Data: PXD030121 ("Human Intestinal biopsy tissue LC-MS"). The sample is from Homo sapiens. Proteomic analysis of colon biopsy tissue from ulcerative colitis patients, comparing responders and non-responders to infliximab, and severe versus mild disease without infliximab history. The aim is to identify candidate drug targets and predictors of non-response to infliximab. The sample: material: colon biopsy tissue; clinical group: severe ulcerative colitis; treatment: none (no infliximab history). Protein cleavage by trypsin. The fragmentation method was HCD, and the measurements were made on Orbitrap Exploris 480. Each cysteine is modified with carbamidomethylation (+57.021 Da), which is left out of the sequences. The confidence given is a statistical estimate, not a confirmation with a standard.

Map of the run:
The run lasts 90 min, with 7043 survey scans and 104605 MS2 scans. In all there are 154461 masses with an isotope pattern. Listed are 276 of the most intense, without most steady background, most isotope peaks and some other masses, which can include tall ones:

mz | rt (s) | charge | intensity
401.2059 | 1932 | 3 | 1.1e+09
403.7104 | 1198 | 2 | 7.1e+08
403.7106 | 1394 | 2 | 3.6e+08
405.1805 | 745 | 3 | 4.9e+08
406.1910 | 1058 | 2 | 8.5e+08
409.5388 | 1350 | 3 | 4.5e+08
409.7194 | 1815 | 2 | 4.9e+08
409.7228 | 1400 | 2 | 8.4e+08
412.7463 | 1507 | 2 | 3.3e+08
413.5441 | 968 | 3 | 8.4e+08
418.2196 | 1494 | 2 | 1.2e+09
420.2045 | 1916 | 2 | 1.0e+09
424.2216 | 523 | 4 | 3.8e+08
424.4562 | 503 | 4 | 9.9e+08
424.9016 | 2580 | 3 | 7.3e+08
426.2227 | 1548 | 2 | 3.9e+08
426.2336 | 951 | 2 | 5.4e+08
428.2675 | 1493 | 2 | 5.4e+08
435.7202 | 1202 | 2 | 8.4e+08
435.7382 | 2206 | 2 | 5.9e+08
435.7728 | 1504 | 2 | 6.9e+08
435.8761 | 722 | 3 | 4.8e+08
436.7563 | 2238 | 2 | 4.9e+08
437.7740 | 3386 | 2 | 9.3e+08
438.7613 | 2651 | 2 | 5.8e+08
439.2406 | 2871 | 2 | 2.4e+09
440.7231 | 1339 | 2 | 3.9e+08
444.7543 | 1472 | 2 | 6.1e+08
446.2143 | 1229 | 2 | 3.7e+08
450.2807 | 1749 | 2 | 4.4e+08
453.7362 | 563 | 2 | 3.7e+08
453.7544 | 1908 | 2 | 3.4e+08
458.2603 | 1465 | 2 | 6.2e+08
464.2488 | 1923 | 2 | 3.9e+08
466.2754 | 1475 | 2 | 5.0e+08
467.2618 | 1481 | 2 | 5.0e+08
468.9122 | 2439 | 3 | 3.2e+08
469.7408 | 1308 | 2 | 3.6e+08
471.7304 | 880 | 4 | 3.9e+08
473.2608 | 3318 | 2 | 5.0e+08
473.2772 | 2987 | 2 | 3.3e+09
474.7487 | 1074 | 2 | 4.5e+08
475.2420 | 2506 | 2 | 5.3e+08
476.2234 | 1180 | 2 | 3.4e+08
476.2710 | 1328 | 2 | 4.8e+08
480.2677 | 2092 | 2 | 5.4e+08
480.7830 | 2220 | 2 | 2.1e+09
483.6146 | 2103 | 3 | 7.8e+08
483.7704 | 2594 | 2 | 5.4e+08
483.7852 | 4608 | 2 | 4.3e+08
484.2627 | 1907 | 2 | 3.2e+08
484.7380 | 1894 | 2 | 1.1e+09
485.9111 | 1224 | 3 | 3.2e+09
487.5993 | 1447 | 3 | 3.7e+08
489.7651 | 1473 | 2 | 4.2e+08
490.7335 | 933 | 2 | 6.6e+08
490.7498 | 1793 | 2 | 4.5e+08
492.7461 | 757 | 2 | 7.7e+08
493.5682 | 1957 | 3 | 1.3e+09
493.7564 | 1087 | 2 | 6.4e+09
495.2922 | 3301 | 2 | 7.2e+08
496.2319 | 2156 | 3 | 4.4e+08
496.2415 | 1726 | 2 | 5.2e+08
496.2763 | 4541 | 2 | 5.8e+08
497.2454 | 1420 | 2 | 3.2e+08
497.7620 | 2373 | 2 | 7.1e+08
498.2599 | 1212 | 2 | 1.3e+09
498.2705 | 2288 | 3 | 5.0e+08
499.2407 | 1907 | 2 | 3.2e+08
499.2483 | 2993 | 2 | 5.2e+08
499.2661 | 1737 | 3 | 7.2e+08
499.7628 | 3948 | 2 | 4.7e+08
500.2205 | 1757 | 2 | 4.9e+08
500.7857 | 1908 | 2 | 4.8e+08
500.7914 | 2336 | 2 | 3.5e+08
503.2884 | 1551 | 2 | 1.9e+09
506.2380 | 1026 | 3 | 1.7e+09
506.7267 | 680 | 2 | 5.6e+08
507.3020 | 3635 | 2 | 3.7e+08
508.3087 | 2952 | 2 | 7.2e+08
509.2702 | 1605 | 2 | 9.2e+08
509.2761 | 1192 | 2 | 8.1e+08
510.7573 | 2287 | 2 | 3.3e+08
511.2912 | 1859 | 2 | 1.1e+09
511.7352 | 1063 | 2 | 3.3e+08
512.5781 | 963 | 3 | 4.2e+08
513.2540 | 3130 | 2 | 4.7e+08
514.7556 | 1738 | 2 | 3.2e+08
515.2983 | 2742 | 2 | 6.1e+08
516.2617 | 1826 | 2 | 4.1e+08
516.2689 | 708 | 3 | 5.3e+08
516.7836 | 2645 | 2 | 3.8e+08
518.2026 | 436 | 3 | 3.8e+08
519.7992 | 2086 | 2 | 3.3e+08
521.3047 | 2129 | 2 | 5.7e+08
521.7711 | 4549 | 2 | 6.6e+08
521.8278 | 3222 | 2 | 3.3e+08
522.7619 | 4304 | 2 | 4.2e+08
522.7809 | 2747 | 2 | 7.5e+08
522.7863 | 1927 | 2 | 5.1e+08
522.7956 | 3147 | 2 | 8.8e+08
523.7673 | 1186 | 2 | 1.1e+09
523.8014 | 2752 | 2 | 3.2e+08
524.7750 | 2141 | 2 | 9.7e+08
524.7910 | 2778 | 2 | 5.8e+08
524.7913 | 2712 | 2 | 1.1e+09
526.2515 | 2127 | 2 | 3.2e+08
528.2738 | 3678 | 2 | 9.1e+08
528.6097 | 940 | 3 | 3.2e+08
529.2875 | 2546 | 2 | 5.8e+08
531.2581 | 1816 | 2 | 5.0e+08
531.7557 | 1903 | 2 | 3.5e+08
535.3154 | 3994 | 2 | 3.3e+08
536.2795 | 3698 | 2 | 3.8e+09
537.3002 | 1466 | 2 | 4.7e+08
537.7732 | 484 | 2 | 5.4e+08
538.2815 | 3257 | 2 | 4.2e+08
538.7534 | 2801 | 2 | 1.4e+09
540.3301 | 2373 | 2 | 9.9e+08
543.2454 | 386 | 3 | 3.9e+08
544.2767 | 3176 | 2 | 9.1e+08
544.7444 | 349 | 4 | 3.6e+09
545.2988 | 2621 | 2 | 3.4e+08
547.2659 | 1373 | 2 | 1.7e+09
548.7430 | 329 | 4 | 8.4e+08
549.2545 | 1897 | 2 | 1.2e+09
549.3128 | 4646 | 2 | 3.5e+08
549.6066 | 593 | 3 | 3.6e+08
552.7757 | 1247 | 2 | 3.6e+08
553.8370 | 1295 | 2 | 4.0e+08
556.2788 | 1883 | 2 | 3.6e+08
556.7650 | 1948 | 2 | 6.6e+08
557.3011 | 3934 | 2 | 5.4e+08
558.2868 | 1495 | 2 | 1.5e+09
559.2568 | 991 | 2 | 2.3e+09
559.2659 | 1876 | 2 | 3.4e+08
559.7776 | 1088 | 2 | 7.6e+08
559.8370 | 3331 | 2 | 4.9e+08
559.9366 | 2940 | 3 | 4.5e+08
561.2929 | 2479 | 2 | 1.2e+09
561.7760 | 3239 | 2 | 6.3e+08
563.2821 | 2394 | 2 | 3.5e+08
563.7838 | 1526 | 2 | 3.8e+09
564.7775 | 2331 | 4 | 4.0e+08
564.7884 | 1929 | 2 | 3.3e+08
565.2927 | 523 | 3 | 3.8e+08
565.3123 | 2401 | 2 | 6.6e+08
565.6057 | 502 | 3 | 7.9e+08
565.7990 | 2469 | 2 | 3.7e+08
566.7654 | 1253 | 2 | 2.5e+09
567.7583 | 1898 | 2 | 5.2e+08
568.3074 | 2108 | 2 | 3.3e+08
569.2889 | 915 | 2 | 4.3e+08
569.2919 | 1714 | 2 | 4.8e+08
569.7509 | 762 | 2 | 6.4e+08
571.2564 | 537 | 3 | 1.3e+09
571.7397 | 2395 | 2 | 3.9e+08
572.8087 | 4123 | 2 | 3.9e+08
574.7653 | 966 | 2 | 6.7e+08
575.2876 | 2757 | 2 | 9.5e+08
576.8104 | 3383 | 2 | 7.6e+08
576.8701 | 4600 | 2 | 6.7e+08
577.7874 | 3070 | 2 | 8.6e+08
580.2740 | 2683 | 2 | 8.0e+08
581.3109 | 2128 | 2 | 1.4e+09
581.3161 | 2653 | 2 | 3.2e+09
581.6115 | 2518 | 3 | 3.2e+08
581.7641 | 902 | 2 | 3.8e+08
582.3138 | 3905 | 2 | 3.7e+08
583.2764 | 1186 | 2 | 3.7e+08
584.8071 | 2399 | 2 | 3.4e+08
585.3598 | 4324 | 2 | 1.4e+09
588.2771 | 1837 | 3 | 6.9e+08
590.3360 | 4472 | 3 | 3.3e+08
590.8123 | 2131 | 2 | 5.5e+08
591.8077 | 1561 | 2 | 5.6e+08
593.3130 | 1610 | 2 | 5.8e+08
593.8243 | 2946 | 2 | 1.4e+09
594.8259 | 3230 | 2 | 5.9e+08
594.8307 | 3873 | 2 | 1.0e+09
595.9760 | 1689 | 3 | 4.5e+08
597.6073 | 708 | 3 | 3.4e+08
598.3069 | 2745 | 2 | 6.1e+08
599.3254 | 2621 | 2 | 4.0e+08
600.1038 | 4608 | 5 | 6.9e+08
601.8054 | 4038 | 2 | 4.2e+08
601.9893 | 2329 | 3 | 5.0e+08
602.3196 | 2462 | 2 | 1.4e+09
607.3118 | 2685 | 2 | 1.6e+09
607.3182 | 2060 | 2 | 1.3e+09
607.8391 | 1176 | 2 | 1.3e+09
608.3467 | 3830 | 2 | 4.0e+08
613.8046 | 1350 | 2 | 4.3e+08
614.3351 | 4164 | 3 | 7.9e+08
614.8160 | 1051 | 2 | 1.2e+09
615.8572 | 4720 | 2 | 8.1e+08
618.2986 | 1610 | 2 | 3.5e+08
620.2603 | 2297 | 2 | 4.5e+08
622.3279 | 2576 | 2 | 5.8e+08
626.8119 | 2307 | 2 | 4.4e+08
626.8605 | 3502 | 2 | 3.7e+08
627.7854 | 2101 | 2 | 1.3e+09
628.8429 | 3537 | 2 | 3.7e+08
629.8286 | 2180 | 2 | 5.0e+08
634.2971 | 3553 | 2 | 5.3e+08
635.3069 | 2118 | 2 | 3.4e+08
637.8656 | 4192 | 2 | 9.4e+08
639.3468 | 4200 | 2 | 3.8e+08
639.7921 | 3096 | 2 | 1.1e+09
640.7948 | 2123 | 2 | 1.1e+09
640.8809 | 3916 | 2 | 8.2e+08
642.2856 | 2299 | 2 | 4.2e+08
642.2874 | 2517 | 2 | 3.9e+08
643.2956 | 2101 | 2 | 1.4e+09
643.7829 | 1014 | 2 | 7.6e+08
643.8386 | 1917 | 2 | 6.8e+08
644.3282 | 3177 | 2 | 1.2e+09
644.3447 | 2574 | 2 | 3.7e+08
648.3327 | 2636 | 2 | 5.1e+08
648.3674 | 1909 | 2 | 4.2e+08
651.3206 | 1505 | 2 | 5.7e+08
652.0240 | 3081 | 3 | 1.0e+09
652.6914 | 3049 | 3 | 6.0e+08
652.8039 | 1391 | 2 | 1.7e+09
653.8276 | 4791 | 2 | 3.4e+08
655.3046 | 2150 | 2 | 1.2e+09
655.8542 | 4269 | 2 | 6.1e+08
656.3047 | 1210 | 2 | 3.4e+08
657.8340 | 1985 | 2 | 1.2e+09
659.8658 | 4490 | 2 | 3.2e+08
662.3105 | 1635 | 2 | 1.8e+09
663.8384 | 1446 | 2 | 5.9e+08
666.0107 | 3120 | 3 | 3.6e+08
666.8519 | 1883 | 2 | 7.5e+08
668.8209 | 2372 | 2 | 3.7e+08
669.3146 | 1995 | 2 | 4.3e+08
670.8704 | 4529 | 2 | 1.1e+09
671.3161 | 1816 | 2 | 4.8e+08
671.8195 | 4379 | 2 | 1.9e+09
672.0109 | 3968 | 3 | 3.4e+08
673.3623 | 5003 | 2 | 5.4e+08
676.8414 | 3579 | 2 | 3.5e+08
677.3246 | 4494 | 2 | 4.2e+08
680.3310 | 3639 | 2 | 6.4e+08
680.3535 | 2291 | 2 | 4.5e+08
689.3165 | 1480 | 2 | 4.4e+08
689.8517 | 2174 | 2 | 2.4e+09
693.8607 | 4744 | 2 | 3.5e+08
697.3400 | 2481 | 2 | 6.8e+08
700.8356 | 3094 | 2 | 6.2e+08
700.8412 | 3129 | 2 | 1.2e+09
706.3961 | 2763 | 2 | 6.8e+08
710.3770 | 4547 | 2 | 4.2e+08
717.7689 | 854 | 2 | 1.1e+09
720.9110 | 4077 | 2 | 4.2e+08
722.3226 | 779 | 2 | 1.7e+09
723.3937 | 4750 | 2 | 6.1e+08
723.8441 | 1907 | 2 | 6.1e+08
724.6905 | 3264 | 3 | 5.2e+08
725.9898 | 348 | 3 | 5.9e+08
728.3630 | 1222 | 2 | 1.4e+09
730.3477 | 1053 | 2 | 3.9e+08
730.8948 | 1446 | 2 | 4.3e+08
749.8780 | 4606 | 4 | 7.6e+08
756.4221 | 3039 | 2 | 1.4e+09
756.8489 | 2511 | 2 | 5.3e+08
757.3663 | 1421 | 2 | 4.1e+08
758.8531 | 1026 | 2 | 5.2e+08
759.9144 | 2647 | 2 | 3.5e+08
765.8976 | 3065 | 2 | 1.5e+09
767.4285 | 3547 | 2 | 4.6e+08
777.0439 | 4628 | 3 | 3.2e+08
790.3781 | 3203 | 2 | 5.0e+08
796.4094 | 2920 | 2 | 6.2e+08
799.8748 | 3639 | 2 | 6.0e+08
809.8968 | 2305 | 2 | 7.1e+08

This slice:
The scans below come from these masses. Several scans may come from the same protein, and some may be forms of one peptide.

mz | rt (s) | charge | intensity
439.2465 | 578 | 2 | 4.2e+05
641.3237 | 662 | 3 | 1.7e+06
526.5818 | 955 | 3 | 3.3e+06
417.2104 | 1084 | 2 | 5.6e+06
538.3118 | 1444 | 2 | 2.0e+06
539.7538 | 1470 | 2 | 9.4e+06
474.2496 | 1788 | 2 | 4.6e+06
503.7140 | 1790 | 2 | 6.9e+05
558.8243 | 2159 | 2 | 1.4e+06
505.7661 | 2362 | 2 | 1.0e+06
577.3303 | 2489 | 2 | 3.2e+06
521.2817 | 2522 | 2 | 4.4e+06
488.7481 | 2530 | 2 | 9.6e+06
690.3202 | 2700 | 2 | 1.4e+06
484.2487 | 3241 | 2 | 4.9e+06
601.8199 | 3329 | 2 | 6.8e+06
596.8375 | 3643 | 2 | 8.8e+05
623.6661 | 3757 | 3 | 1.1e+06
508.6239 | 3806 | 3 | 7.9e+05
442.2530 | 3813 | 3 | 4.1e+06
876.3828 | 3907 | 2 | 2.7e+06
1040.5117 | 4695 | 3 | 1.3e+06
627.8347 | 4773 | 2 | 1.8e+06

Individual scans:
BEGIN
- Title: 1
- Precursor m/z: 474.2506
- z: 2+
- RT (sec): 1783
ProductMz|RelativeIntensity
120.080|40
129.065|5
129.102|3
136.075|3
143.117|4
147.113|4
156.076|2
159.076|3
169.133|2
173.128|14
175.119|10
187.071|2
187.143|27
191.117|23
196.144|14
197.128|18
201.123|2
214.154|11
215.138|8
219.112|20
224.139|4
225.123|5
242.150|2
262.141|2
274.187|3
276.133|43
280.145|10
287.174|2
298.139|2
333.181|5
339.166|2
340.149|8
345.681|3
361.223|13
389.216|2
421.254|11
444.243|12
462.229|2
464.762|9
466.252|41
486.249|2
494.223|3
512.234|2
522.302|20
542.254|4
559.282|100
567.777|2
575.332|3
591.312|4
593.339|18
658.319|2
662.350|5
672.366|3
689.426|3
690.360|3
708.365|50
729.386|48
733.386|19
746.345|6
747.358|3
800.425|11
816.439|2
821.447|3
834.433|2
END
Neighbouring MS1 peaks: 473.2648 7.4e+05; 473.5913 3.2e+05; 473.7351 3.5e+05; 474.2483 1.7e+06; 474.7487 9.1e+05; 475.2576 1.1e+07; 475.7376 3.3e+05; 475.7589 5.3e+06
Matches:
#1 FAGLPETGR - secure
Protein: Matrix metalloproteinase-25 (MMP25, Q9NPA2)
Fragment assignments:
- y1, 175.119
- y4, 462.229
- y5, 559.282
- y5++, 280.145
- y6, 672.366
- y7, 729.386
- y8, 800.425
- b2, 219.112
- b3, 276.133
- b4, 389.216
- y5-NH3, 542.254
- a2, 191.117
- a4, 361.223
- internal-AG, 129.065
- internal-TG, 159.076
- internal-AGL, 242.150
- immonium F, 120.080

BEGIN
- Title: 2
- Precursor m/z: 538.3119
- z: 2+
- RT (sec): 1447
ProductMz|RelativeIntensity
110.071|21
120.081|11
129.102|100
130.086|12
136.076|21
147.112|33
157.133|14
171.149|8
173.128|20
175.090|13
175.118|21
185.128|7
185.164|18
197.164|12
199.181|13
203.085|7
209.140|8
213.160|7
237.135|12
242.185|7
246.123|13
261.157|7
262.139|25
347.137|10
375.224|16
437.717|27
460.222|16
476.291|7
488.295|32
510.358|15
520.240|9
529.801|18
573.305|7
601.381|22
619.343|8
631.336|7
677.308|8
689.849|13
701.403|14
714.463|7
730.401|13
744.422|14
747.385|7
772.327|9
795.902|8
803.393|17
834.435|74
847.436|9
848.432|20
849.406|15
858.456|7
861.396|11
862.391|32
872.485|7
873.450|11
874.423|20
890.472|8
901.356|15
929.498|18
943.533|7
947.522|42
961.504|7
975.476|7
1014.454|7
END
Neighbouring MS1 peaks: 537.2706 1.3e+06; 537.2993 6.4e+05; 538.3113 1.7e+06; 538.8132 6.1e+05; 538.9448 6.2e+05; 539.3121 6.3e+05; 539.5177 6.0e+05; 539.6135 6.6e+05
Matches:
#1 KLSQMILDK - secure
Protein: 26S proteasome non-ATPase regulatory subunit 11 (PSMD11, O00231)
Fragment assignments:
- y1, 147.112
- y2, 262.139
- y3, 375.224
- y5, 619.343
- y7, 834.435
- y8, 947.522
- b2, 242.185
- b6, 701.403
- b8, 929.498
- y1-H2O, 129.102
- y1-NH3, 130.086
- precursor-NH3++, 529.801
- internal-SQM, 347.137
- internal-LSQM, 460.222

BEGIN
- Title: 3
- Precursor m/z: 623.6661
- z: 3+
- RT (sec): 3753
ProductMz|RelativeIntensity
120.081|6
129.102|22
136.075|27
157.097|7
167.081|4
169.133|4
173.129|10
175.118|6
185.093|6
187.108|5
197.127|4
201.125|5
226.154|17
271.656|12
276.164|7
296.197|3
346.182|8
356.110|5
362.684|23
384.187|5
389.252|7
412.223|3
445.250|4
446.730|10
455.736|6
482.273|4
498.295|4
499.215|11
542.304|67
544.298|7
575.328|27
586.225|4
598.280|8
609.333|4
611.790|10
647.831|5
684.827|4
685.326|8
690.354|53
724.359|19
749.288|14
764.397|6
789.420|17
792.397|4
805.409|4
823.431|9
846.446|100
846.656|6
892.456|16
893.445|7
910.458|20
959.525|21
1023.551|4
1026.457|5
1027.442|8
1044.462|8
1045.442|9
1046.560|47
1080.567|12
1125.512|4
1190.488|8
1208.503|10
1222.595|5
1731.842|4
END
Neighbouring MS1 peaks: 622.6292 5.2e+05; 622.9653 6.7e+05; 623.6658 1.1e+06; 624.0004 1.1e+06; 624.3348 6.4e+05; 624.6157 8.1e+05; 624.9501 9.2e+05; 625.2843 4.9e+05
Matches:
#1 PKPSAQDVSLGVDWLTR - secure
Protein: Matrix metalloproteinase-25 (MMP25, Q9NPA2)
Fragment assignments:
- y1, 175.118
- y2, 276.164
- y3, 389.252
- y4, 575.328
- y5, 690.354
- y6, 789.420
- y7, 846.446
- y8, 959.525
- y9, 1046.560
- b2, 226.154
- b6, 609.333
- b7, 724.359
- b7++, 362.684
- b8, 823.431
- b8++, 412.223
- b9, 910.458
- b9++, 455.736
- b10, 1023.551
- b11, 1080.567
- b13++, 647.831
- b8-H2O, 805.409
- b9-H2O, 892.456
- b9-NH3, 893.445
- b9-H2O++, 446.730
- internal-GV-CO, 129.102
- internal-GV, 157.097
- internal-PS-H2O, 167.081
- internal-SL-CO, 173.129
- internal-PS, 185.093
- internal-VS, 187.108
- internal-SL, 201.125
- internal-PSAQ, 384.187
- internal-PSAQD, 499.215
- internal-PSAQDV, 598.280

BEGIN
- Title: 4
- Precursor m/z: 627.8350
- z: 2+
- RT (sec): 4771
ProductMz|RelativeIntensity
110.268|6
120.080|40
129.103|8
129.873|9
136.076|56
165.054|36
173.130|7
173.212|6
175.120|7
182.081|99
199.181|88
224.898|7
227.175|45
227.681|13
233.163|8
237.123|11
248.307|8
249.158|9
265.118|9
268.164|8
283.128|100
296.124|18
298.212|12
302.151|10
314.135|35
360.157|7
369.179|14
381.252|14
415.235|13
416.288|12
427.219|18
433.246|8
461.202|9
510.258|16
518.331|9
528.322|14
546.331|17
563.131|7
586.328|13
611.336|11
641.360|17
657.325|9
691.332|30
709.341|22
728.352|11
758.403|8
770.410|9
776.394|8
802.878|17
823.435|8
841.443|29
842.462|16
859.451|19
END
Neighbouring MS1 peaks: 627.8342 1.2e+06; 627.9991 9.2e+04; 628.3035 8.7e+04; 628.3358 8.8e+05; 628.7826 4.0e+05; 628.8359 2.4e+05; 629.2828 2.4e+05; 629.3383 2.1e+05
Matches:
#1 LIATFPDTLTY - secure
Protein: Integrin alpha-6 (ITGA6, P23229)
Fragment assignments:
- y1, 182.081
- y2, 283.128
- y6, 709.341
- b2, 227.175
- b3, 298.212
- b5, 546.331
- b7, 758.403
- b8, 859.451
- y2-H2O, 265.118
- y6-H2O, 691.332
- b4-H2O, 381.252
- b5-H2O, 528.322
- b8-H2O, 841.443
- a2, 199.181
- a5, 518.331
- internal-PDT-H2O, 296.124
- internal-PDT, 314.135
- internal-FPD, 360.157
- internal-PDTL, 427.219
- internal-IATF, 433.246
- internal-TFPD, 461.202
- immonium F, 120.080
- immonium Y, 136.076

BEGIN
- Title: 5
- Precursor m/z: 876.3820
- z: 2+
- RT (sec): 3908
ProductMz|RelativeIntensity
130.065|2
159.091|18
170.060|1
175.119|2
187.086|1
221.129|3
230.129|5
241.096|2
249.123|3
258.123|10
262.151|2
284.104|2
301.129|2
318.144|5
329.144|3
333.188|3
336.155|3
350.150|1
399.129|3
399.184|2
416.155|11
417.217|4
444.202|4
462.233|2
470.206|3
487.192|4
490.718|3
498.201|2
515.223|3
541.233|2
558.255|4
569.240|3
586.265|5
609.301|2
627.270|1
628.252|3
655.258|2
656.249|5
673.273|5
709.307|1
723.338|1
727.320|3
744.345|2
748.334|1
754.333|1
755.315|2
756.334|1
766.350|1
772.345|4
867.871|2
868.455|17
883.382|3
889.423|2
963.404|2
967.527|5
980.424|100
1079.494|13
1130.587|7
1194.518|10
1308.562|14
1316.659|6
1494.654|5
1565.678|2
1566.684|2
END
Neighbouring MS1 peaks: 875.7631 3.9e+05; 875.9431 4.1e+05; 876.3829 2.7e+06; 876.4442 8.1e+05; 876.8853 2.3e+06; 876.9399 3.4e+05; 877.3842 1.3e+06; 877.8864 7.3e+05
Matches:
#1 WAWNDVPCNFEASR - secure
Protein: C-type lectin domain family 4 member D (CLEC4D, Q8WXI8)
Fragment assignments:
- y1, 175.119
- y2, 262.151
- y3, 333.188
- y4, 462.233
- y5, 609.301
- y6, 723.338
- y7, 883.382
- y8, 980.424
- y8++, 490.718
- y9, 1079.494
- y10, 1194.518
- y11, 1308.562
- y12, 1494.654
- y13, 1565.678
- b2, 258.123
- b3, 444.202
- b4, 558.255
- b5, 673.273
- b6, 772.345
- y8-NH3, 963.404
- b5-H2O, 655.258
- b5-NH3, 656.249
- b6-H2O, 754.333
- b6-NH3, 755.315
- a2, 230.129
- a6, 744.345
- precursor-NH3++, 867.871
- internal-WN, 301.129
- internal-NDV, 329.144
- internal-WND, 416.155
- internal-AWND, 487.192
- internal-WNDV, 515.223
- immonium W, 159.091
- y13 isotope, 1566.684
Another precursor seems to contribute: TFSVWYVPEVTGTHK, 2+, precursor 875.94. Ions: b2 249.123, b3 336.155, y8 868.455, y9 967.527, y10 1130.587, y11 1316.659

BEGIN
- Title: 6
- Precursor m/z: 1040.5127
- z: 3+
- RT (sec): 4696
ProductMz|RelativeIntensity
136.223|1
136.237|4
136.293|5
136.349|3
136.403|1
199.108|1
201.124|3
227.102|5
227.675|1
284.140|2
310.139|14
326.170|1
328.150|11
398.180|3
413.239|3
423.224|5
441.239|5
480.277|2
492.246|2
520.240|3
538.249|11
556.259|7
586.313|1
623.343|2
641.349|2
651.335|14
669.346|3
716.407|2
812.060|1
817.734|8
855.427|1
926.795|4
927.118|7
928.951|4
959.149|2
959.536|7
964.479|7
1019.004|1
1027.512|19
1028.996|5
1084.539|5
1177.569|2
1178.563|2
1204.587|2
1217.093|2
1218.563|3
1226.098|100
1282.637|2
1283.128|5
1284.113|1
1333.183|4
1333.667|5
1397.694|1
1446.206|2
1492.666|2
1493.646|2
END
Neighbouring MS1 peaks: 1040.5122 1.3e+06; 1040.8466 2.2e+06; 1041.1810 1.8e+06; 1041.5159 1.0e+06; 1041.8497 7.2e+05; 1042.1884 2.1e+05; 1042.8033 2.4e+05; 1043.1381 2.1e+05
Matches:
#1 DLPETIPWNPTPSMGGPGTPDSRPPFLSR - probable
Protein: Serine/threonine-protein kinase N1 (PKN1, Q16512)
Fragment assignments:
- y6, 716.407
- y8, 959.536
- y8++, 480.277
- y10++, 586.313
- y20++, 1027.512
- y21++, 1084.539
- y22++, 1177.569
- y23++, 1226.098
- y24++, 1282.637
- y26++, 1397.694
- y27++, 1446.206
- y27+++, 964.479
- b3, 326.170
- b5, 556.259
- b6, 669.346
- y20-NH3++, 1019.004
- y23-H2O++, 1217.093
- b5-H2O, 538.249
- b6-H2O, 651.335
- a2, 201.124
- a6, 641.349
- internal-PT, 199.108
- internal-PE, 227.102
- internal-PW, 284.140
- internal-PET-H2O, 310.139
- internal-PET, 328.150
- internal-PWN, 398.180
- y24++ isotope, 1283.128

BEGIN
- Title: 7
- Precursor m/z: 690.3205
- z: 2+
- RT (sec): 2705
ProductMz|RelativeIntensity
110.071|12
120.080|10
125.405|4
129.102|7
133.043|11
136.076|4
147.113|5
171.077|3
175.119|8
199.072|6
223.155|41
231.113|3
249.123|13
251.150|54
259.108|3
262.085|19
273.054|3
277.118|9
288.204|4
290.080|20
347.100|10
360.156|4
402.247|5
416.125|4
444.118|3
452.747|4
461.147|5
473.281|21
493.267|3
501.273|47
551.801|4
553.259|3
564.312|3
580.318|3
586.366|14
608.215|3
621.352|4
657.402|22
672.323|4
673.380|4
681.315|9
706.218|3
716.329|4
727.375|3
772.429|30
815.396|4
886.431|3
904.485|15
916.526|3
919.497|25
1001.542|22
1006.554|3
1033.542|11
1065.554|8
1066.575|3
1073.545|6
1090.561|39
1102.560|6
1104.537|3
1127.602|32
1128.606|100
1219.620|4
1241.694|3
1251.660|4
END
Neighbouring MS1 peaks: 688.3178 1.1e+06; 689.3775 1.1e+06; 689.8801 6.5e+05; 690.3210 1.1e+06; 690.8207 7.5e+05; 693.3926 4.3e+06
Matches:
#1 CEGNFDAIANIR - secure
Protein: Matrix metalloproteinase-25 (MMP25, Q9NPA2)
Fragment assignments:
- y1, 175.119
- y2, 288.204
- y3, 402.247
- y4, 473.281
- y5, 586.366
- y6, 657.402
- y7, 772.429
- y8, 919.497
- y9, 1033.542
- y10, 1090.561
- y11, 1219.620
- b2, 290.080
- b3, 347.100
- b4, 461.147
- b5, 608.215
- y10-NH3, 1073.545
- b4-NH3, 444.118
- b6-NH3, 706.218
- a1, 133.043
- a2, 262.085
- precursor-H2O++, 681.315
- immonium F, 120.080

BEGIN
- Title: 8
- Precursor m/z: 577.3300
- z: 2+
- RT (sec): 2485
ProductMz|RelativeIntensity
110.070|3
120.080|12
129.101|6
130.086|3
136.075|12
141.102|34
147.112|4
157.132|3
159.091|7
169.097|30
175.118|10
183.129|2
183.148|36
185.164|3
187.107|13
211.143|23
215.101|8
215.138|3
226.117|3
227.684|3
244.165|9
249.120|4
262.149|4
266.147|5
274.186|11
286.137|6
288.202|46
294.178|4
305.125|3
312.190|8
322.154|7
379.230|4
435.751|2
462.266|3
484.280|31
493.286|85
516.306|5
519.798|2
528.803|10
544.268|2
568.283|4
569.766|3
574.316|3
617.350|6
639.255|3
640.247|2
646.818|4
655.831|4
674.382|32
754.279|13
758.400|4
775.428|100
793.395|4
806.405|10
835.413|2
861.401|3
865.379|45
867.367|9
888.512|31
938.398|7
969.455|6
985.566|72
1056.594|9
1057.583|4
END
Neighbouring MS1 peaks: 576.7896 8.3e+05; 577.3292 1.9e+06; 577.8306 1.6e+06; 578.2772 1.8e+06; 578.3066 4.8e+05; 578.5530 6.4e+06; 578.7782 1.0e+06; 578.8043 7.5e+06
Matches:
#1 PAPLTGTLEVR - secure
Protein: Serine/threonine-protein kinase N1 (PKN1, Q16512)
Fragment assignments:
- y1, 175.118
- y2, 274.186
- y4, 516.306
- y5, 617.350
- y6, 674.382
- y7, 775.428
- y8, 888.512
- y9, 985.566
- y9++, 493.286
- y10, 1056.594
- y10++, 528.803
- b2, 169.097
- b3, 266.147
- b4, 379.230
- y7-NH3, 758.400
- y8-H2O++, 435.751
- y9-H2O++, 484.280
- y10-H2O++, 519.798
- b5-H2O, 462.266
- a2, 141.102
- internal-PL-CO, 183.148
- internal-PL, 211.143
- internal-LT, 215.138
- internal-PLT-H2O, 294.178
- internal-PLT, 312.190

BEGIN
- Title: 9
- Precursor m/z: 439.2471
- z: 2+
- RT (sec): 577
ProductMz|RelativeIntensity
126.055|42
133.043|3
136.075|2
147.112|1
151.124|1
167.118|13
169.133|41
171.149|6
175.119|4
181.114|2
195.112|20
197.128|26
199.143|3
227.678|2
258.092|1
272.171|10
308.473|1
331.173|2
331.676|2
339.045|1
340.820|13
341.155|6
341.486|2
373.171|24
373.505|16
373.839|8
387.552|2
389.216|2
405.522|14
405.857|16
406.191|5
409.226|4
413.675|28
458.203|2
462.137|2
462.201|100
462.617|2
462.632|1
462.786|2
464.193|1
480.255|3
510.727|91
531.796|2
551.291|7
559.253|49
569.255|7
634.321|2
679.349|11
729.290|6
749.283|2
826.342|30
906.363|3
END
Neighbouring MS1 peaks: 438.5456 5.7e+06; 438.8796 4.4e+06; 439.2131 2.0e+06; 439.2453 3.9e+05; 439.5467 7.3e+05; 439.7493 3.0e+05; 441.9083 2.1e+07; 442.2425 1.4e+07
Matches:
#1 VVQAAYAR - probable
Protein: Matrix metalloproteinase-25 (MMP25, Q9NPA2)
Fragment assignments:
- y1, 175.119
- y4, 480.255
- y5, 551.291
- y6, 679.349
- b2, 199.143
- a2, 171.149
- immonium Y, 136.075

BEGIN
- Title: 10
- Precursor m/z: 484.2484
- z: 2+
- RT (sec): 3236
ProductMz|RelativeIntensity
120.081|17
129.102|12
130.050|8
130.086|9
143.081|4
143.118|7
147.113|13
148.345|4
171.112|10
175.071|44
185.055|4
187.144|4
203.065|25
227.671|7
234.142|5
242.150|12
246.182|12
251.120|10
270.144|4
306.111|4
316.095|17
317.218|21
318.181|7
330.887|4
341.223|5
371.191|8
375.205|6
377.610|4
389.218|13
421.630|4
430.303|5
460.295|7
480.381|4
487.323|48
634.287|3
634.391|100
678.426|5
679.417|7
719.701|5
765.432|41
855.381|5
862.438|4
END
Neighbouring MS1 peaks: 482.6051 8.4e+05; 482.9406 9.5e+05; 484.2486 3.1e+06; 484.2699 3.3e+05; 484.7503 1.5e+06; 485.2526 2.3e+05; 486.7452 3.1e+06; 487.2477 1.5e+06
Matches:
#1 DSMFGIAVK - secure
Protein: Integrin alpha-6 (ITGA6, P23229)
Fragment assignments:
- y1, 147.113
- y2, 246.182
- y3, 317.218
- y4, 430.303
- y5, 487.323
- y6, 634.391
- y7, 765.432
- b2, 203.065
- y1-H2O, 129.102
- y1-NH3, 130.086
- b2-H2O, 185.055
- b3-H2O, 316.095
- a2, 175.071
- a3, 306.111
- internal-GI-CO, 143.118
- internal-GI, 171.112
- internal-GIA, 242.150
- internal-FGI, 318.181
- internal-FGIA, 389.218
- immonium F, 120.081

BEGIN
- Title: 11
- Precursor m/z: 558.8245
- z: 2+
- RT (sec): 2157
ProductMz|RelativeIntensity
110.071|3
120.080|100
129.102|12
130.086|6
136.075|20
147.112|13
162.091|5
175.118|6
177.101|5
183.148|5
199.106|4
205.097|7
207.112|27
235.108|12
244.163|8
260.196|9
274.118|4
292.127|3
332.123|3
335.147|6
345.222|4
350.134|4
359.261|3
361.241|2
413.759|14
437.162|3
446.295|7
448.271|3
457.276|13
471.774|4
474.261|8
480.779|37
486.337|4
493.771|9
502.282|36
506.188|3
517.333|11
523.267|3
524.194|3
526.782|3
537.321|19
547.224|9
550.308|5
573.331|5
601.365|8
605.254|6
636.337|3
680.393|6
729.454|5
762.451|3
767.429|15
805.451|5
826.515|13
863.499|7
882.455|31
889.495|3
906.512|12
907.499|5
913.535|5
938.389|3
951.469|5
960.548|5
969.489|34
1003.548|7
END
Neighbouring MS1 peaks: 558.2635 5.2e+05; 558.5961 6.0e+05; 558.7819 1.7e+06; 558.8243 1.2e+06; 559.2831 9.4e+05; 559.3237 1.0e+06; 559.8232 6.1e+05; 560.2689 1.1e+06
Matches:
#1 IPTCK(+43.01)ITLK - uncertain
#2 (+43.01)-IPTCKITLK - outside chance
Too few site-determining ions to place the modification firmly.
Protein: Activator of 90 kDa heat shock protein ATPase homolog 1 (AHSA1, O95433), if the peptide is right
Fragment assignments, assuming the first:
- y1, 147.112
- y2, 260.196
- y3, 361.241
- y6, 805.451
- y7, 906.512
- y8, 1003.548
- y8++, 502.282
- y1-H2O, 129.102
- y1-NH3, 130.086
- y7-NH3, 889.495
- y8-NH3++, 493.771
- a2, 183.148
- precursor-NH3++, 550.308

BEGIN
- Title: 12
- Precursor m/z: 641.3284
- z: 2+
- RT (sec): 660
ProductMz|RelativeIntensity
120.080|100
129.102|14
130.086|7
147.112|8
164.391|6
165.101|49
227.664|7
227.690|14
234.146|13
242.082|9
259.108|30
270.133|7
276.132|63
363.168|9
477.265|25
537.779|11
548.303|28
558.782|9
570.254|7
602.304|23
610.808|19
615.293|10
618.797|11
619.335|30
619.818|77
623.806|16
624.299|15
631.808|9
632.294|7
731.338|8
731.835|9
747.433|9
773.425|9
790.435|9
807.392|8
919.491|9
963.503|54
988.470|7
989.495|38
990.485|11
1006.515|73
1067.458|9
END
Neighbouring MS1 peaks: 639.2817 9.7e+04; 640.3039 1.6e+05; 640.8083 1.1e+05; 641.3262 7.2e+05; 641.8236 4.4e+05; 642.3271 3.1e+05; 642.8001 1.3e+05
Matches:
#1 FQSEK(+43.01)AAGSVSK - probable
Protein: Mitochondrial fission 1 protein (FIS1, Q9Y3D6)
Fragment assignments:
- y1, 147.112
- y2, 234.146
- y5, 477.265
- y6, 548.303
- y7, 619.335
- y8, 790.435
- y9, 919.491
- y10, 1006.515
- b2, 276.132
- b3, 363.168
- y1-H2O, 129.102
- y1-NH3, 130.086
- y7-NH3, 602.304
- y8-NH3, 773.425
- y10-NH3, 989.495
- y11-H2O++, 558.782
- b2-NH3, 259.108
- immonium F, 120.080

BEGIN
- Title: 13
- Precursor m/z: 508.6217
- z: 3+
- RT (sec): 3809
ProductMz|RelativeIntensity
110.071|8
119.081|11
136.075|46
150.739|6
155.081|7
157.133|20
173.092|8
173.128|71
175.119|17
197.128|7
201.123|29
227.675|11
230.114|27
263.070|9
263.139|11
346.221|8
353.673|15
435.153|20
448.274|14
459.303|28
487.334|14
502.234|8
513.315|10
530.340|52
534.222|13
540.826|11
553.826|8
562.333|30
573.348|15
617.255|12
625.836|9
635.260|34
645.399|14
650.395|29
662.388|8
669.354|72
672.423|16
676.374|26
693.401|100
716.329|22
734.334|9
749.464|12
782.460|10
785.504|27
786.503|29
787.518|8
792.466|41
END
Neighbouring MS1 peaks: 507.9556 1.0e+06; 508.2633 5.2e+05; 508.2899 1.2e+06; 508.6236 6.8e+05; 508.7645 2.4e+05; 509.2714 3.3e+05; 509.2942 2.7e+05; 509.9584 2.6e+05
Matches:
#1 EASIDILHSIVK(+43.01)R - uncertain
Protein: 26S proteasome non-ATPase regulatory subunit 11 (PSMD11, O00231), if the peptide is right
Fragment assignments:
- y1, 175.119
- y2, 346.221
- y5, 645.399
- y6, 782.460
- y7++, 448.274
- y9++, 562.333
- y11++, 662.388
- y9-NH3++, 553.826
- a2, 173.092
- immonium H, 110.071

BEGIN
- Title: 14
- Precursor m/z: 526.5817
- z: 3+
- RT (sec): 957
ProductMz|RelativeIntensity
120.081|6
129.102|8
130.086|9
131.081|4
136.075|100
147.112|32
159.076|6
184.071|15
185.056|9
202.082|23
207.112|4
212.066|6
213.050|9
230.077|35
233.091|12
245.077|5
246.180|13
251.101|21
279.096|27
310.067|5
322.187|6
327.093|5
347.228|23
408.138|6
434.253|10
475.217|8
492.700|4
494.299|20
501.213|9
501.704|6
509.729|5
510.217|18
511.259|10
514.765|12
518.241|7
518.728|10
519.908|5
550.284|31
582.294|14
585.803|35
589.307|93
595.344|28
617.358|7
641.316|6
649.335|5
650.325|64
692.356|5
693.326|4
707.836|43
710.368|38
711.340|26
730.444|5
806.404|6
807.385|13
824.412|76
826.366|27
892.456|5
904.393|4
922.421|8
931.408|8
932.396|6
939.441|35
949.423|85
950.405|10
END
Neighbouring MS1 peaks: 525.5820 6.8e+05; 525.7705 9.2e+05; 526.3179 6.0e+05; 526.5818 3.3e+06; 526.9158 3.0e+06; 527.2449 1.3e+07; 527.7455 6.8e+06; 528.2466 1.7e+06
Matches:
#1 YDEAAARPDPGYPR - probable
Protein: Matrix metalloproteinase-25 (MMP25, Q9NPA2)
Fragment assignments:
- y5, 589.307
- y9++, 514.765
- y10++, 550.284
- y11++, 585.803
- y12++, 650.325
- y13++, 707.836
- b2, 279.096
- b3, 408.138
- y12-H2O++, 641.316
- a2, 251.101
- immonium Y, 136.075

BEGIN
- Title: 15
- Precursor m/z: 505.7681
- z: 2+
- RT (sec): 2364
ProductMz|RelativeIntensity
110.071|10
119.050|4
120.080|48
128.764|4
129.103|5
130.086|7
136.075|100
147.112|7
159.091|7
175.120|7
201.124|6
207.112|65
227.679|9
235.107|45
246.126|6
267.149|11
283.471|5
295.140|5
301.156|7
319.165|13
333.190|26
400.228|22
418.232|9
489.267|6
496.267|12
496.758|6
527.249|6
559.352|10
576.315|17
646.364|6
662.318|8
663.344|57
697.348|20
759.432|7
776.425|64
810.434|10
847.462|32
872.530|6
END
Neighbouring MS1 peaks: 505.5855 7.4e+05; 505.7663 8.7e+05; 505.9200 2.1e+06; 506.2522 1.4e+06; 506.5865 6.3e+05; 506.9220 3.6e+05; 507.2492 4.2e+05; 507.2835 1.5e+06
Matches:
#1 YALSGSVWK - secure
Protein: Matrix metalloproteinase-25 (MMP25, Q9NPA2)
Fragment assignments:
- y1, 147.112
- y2, 333.190
- y5, 576.315
- y6, 663.344
- y7, 776.425
- y8, 847.462
- b2, 235.107
- y1-H2O, 129.103
- y1-NH3, 130.086
- a2, 207.112
- precursor-H2O++, 496.758
- internal-LS, 201.124
- immonium Y, 136.075
- immonium W, 159.091

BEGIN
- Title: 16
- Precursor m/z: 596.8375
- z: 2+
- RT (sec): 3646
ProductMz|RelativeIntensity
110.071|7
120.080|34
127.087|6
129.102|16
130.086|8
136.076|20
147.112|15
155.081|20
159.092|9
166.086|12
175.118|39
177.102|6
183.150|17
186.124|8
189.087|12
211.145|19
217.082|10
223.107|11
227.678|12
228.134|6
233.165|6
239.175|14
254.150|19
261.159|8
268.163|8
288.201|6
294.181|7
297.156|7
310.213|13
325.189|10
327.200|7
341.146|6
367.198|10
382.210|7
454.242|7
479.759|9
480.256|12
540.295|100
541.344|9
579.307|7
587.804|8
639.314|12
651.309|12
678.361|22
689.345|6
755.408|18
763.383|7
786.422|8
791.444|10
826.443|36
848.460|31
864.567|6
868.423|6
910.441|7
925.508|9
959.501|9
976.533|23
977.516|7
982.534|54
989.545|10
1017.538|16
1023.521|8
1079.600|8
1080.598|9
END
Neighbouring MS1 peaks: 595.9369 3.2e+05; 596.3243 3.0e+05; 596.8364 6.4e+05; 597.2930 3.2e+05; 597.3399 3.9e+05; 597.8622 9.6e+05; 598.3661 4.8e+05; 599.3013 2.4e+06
Matches:
#1 LPGVAGQYLFK - secure
Protein: RNA N(6)-adenosine-methyltransferase METTL16 (METTL16, Q86W50)
Fragment assignments:
- y1, 147.112
- y2, 294.181
- y6, 755.408
- y7, 826.443
- y8, 925.508
- y9, 982.534
- y10, 1079.600
- y10++, 540.295
- b2, 211.145
- b3, 268.163
- b8, 786.422
- y1-H2O, 129.102
- y1-NH3, 130.086
- a2, 183.150
- internal-GVA, 228.134
- internal-PGV, 254.150
- internal-PGVA, 325.189
- internal-PGVAG, 382.210
- immonium F, 120.080
- immonium Y, 136.076
- y10 isotope, 1080.598

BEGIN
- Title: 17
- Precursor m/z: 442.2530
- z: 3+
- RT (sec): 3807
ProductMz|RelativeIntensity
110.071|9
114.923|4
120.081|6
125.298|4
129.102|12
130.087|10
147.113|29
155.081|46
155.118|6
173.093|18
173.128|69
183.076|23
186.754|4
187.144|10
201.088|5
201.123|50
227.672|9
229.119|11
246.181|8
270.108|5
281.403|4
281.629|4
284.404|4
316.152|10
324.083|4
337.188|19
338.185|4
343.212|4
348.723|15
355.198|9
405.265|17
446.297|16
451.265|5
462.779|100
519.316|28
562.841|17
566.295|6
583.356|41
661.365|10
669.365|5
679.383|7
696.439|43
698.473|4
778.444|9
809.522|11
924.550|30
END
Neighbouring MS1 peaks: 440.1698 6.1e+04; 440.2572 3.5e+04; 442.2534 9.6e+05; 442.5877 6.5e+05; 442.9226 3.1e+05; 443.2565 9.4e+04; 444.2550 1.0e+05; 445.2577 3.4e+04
Matches:
#1 EASIDILHSIVK - secure
Protein: 26S proteasome non-ATPase regulatory subunit 11 (PSMD11, O00231)
Fragment assignments:
- y1, 147.113
- y2, 246.181
- y4, 446.297
- y5, 583.356
- y6, 696.439
- y6++, 348.723
- y7, 809.522
- y7++, 405.265
- y8, 924.550
- y8++, 462.779
- y9++, 519.316
- y10++, 562.841
- b2, 201.088
- y1-H2O, 129.102
- y1-NH3, 130.087
- b2-H2O, 183.076
- b3-H2O, 270.108
- a2, 173.093
- internal-SI-CO, 173.128
- internal-SI, 201.123
- internal-ID, 229.119
- internal-SID, 316.152
- internal-ILHS, 451.265
- immonium H, 110.071

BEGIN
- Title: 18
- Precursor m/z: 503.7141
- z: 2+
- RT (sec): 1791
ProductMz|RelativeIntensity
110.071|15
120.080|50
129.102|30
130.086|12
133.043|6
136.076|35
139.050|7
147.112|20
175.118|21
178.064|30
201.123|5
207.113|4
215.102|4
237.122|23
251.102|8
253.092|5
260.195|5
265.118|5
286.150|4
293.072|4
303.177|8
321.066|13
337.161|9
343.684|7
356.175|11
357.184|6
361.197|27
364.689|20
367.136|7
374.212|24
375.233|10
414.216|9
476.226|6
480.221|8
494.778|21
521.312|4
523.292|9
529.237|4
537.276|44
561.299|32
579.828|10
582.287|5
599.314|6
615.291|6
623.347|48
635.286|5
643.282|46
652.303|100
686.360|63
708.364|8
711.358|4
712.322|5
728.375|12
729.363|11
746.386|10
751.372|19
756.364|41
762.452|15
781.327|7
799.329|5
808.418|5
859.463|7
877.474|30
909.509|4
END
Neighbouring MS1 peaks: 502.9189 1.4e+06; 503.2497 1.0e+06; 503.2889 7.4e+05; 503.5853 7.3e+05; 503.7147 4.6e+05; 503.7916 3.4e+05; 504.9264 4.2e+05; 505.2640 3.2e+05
Matches: unassigned

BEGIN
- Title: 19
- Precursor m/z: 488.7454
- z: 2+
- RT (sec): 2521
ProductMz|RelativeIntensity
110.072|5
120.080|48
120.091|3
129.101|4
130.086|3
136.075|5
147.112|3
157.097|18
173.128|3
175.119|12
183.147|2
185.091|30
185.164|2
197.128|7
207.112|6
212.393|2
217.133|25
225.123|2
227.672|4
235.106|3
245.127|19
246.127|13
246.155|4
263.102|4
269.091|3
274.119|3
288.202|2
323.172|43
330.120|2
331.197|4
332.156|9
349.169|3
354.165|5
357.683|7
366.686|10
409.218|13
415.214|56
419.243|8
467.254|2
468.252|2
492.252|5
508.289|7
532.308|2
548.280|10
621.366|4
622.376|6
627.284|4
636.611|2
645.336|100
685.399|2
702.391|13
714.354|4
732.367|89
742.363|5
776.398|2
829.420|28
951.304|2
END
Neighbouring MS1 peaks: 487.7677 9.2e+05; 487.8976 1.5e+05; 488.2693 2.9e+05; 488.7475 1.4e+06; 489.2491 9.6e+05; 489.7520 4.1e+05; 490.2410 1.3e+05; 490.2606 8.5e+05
Matches:
#1 FPSPEMIR - probable
Protein: Secretogranin-2 (SCG2, P13521)
Fragment assignments:
- y1, 175.119
- y2, 288.202
- y3, 419.243
- y4, 548.280
- y5, 645.336
- y5++, 323.172
- y6, 732.367
- y6++, 366.686
- y7, 829.420
- y7++, 415.214
- b2, 245.127
- b3, 332.156
- y6-H2O, 714.354
- y6-H2O++, 357.683
- a2, 217.133
- internal-PS-CO, 157.097
- internal-PS, 185.091
- immonium F, 120.080

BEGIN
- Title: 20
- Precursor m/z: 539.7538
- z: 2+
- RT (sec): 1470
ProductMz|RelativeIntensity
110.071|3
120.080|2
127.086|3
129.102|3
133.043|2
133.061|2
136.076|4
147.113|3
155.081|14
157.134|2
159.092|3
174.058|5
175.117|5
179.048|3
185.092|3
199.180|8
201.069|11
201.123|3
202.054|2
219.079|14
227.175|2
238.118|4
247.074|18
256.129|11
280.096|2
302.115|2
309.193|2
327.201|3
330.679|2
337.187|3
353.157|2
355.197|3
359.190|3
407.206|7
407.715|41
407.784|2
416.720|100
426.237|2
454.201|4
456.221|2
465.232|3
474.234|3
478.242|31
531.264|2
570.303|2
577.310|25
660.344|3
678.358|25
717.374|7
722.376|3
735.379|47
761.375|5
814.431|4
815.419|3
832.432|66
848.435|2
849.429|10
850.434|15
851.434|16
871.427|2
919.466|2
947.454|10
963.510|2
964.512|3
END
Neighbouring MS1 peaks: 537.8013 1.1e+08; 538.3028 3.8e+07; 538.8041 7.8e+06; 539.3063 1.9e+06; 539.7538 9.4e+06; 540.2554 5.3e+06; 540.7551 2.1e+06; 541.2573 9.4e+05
Matches:
#1 MDPGTVATMR - secure
Protein: Matrix metalloproteinase-25 (MMP25, Q9NPA2)
Fragment assignments:
- y1, 175.117
- y3, 407.206
- y4, 478.242
- y5, 577.310
- y6, 678.358
- y7, 735.379
- y8, 832.432
- y8++, 416.720
- y9, 947.454
- y9++, 474.234
- b2, 247.074
- y6-H2O, 660.344
- y6-H2O++, 330.679
- y7-H2O, 717.374
- y7-H2O++, 359.190
- y8-H2O++, 407.715
- y9-H2O++, 465.232
- a2, 219.079
- internal-PG-CO, 127.086
- internal-PG, 155.081
- internal-TV, 201.123
- internal-PGT-H2O, 238.118
- internal-PGT, 256.129
- internal-PGTV, 355.197

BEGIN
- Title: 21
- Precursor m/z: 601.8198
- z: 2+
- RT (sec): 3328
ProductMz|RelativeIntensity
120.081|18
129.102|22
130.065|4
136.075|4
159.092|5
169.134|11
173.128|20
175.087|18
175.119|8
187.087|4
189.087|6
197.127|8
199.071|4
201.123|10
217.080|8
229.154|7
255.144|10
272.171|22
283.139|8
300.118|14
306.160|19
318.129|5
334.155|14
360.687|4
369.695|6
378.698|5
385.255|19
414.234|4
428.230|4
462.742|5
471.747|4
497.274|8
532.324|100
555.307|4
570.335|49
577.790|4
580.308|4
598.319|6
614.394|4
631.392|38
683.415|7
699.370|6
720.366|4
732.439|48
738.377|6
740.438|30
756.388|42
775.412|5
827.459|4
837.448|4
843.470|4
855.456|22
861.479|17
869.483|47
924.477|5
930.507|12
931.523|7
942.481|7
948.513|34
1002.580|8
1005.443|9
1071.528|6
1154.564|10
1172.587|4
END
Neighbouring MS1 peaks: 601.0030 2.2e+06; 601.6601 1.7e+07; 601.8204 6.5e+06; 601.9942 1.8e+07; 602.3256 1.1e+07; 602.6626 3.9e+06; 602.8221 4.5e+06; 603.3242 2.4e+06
Matches:
#1 FWEGLPAQVR - secure
Protein: Matrix metalloproteinase-25 (MMP25, Q9NPA2)
Fragment assignments:
- y1, 175.119
- y5, 570.335
- y6, 683.415
- y7, 740.438
- y8, 869.483
- b2, 334.155
- a2, 306.160
- immonium F, 120.081
- immonium W, 159.092

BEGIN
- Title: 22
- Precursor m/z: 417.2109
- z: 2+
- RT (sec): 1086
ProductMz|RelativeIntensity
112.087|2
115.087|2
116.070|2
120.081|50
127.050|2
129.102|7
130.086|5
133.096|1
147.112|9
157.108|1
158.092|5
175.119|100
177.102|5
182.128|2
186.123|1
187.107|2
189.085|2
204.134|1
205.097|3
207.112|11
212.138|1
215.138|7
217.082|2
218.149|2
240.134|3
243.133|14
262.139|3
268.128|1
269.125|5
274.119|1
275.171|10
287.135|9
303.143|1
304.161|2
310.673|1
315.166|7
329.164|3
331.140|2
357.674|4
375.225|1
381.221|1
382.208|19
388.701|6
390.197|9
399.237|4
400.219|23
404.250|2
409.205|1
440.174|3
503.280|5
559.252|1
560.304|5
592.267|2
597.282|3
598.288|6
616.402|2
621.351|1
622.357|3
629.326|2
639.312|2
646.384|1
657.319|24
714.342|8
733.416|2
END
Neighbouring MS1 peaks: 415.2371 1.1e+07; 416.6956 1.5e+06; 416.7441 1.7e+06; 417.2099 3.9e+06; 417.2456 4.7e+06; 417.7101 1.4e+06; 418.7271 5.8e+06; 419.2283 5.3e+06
Matches:
#1 GFS(-18.01)GLDGAK - probable
Protein: Collagen alpha-1(I) chain (COL1A1, P02452)
Fragment assignments:
- y1, 147.112
- y2, 218.149
- y3, 275.171
- y4, 390.197
- y5, 503.280
- y6, 560.304
- y7, 629.326
- y7++, 315.166
- y8++, 388.701
- b2, 205.097
- b3, 274.119
- b4, 331.140
- b6, 559.252
- y1-H2O, 129.102
- y1-NH3, 130.086
- a2, 177.102
- a4, 303.143
- internal-S(-18.01)GL, 240.134
- immonium F, 120.081

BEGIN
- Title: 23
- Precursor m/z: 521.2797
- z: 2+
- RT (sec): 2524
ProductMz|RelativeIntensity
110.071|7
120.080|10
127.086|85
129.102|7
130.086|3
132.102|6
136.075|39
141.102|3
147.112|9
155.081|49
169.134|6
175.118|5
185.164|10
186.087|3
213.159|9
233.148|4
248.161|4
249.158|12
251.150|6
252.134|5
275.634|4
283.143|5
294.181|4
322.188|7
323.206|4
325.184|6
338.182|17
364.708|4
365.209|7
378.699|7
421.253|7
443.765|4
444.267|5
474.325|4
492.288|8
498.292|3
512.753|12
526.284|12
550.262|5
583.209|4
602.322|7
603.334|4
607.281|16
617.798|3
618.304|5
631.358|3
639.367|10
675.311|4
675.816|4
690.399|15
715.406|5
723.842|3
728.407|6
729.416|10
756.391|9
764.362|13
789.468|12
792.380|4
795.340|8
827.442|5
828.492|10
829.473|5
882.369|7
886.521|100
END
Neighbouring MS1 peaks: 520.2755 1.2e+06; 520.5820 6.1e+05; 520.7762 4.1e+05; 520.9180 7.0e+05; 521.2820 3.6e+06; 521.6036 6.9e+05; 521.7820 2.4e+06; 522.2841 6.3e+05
Matches: no reliable match
A peptide near this m/z would explain some peaks: HIGLVYSGMGPDYR, 3+, precursor 522.26. Ions: y1 175.118, b2 251.150, y2 338.182, b4 421.253, y4 550.262, y5 607.281, y7 795.340, b8 827.442

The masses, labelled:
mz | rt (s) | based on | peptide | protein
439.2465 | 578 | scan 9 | VVQAAYAR | MMP25
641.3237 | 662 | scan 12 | FQSEK(+43.01)AAGSVSK | FIS1
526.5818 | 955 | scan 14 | YDEAAARPDPGYPR | MMP25
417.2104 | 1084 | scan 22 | GFS(-18.01)GLDGAK | COL1A1
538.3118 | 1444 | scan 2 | KLSQMILDK | PSMD11
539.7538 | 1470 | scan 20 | MDPGTVATMR | MMP25
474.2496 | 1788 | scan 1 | FAGLPETGR | MMP25
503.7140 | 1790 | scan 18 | unknown | -
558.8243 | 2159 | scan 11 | IPTCK(+43.01)ITLK (uncertain) | AHSA1, if the peptide is right
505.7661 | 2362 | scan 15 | YALSGSVWK | MMP25
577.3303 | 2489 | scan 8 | PAPLTGTLEVR | PKN1
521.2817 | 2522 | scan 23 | unknown | -
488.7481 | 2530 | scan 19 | FPSPEMIR | SCG2
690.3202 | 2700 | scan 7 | CEGNFDAIANIR | MMP25
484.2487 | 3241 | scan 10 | DSMFGIAVK | ITGA6
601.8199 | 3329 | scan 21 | FWEGLPAQVR | MMP25
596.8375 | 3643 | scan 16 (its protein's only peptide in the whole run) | LPGVAGQYLFK | METTL16 (rests on one peptide)
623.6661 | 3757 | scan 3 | PKPSAQDVSLGVDWLTR | MMP25
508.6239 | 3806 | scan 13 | EASIDILHSIVK(+43.01)R (only a guess) | PSMD11, if the peptide is right
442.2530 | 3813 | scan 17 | EASIDILHSIVK | PSMD11
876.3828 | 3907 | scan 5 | WAWNDVPCNFEASR | CLEC4D
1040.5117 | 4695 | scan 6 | DLPETIPWNPTPSMGGPGTPDSRPPFLSR | PKN1
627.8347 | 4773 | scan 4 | LIATFPDTLTY | ITGA6

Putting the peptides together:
- Scans 1, 3, 7, 9, 14, 15, 20 and 21: 8 peptides of Matrix metalloproteinase-25 (MMP25, Q9NPA2). These scans cover residues 22-38, 68-86, 108-116, 317-328, 359-376 and 439-452 of its 562 residues.
- Scans 2 and 17: 2 peptides of 26S proteasome non-ATPase regulatory subunit 11 (PSMD11, O00231). These scans cover residues 21-32 and 364-372 of its 422 residues. Scan 13 may belong here too.
- Scans 4 and 10: 2 peptides of Integrin alpha-6 (ITGA6, P23229). These scans cover residues 413-421 and 739-749 of its 1130 residues.
- Scans 6 and 8: 2 peptides of Serine/threonine-protein kinase N1 (PKN1, Q16512). These scans cover residues 319-329 and 335-363 of its 942 residues.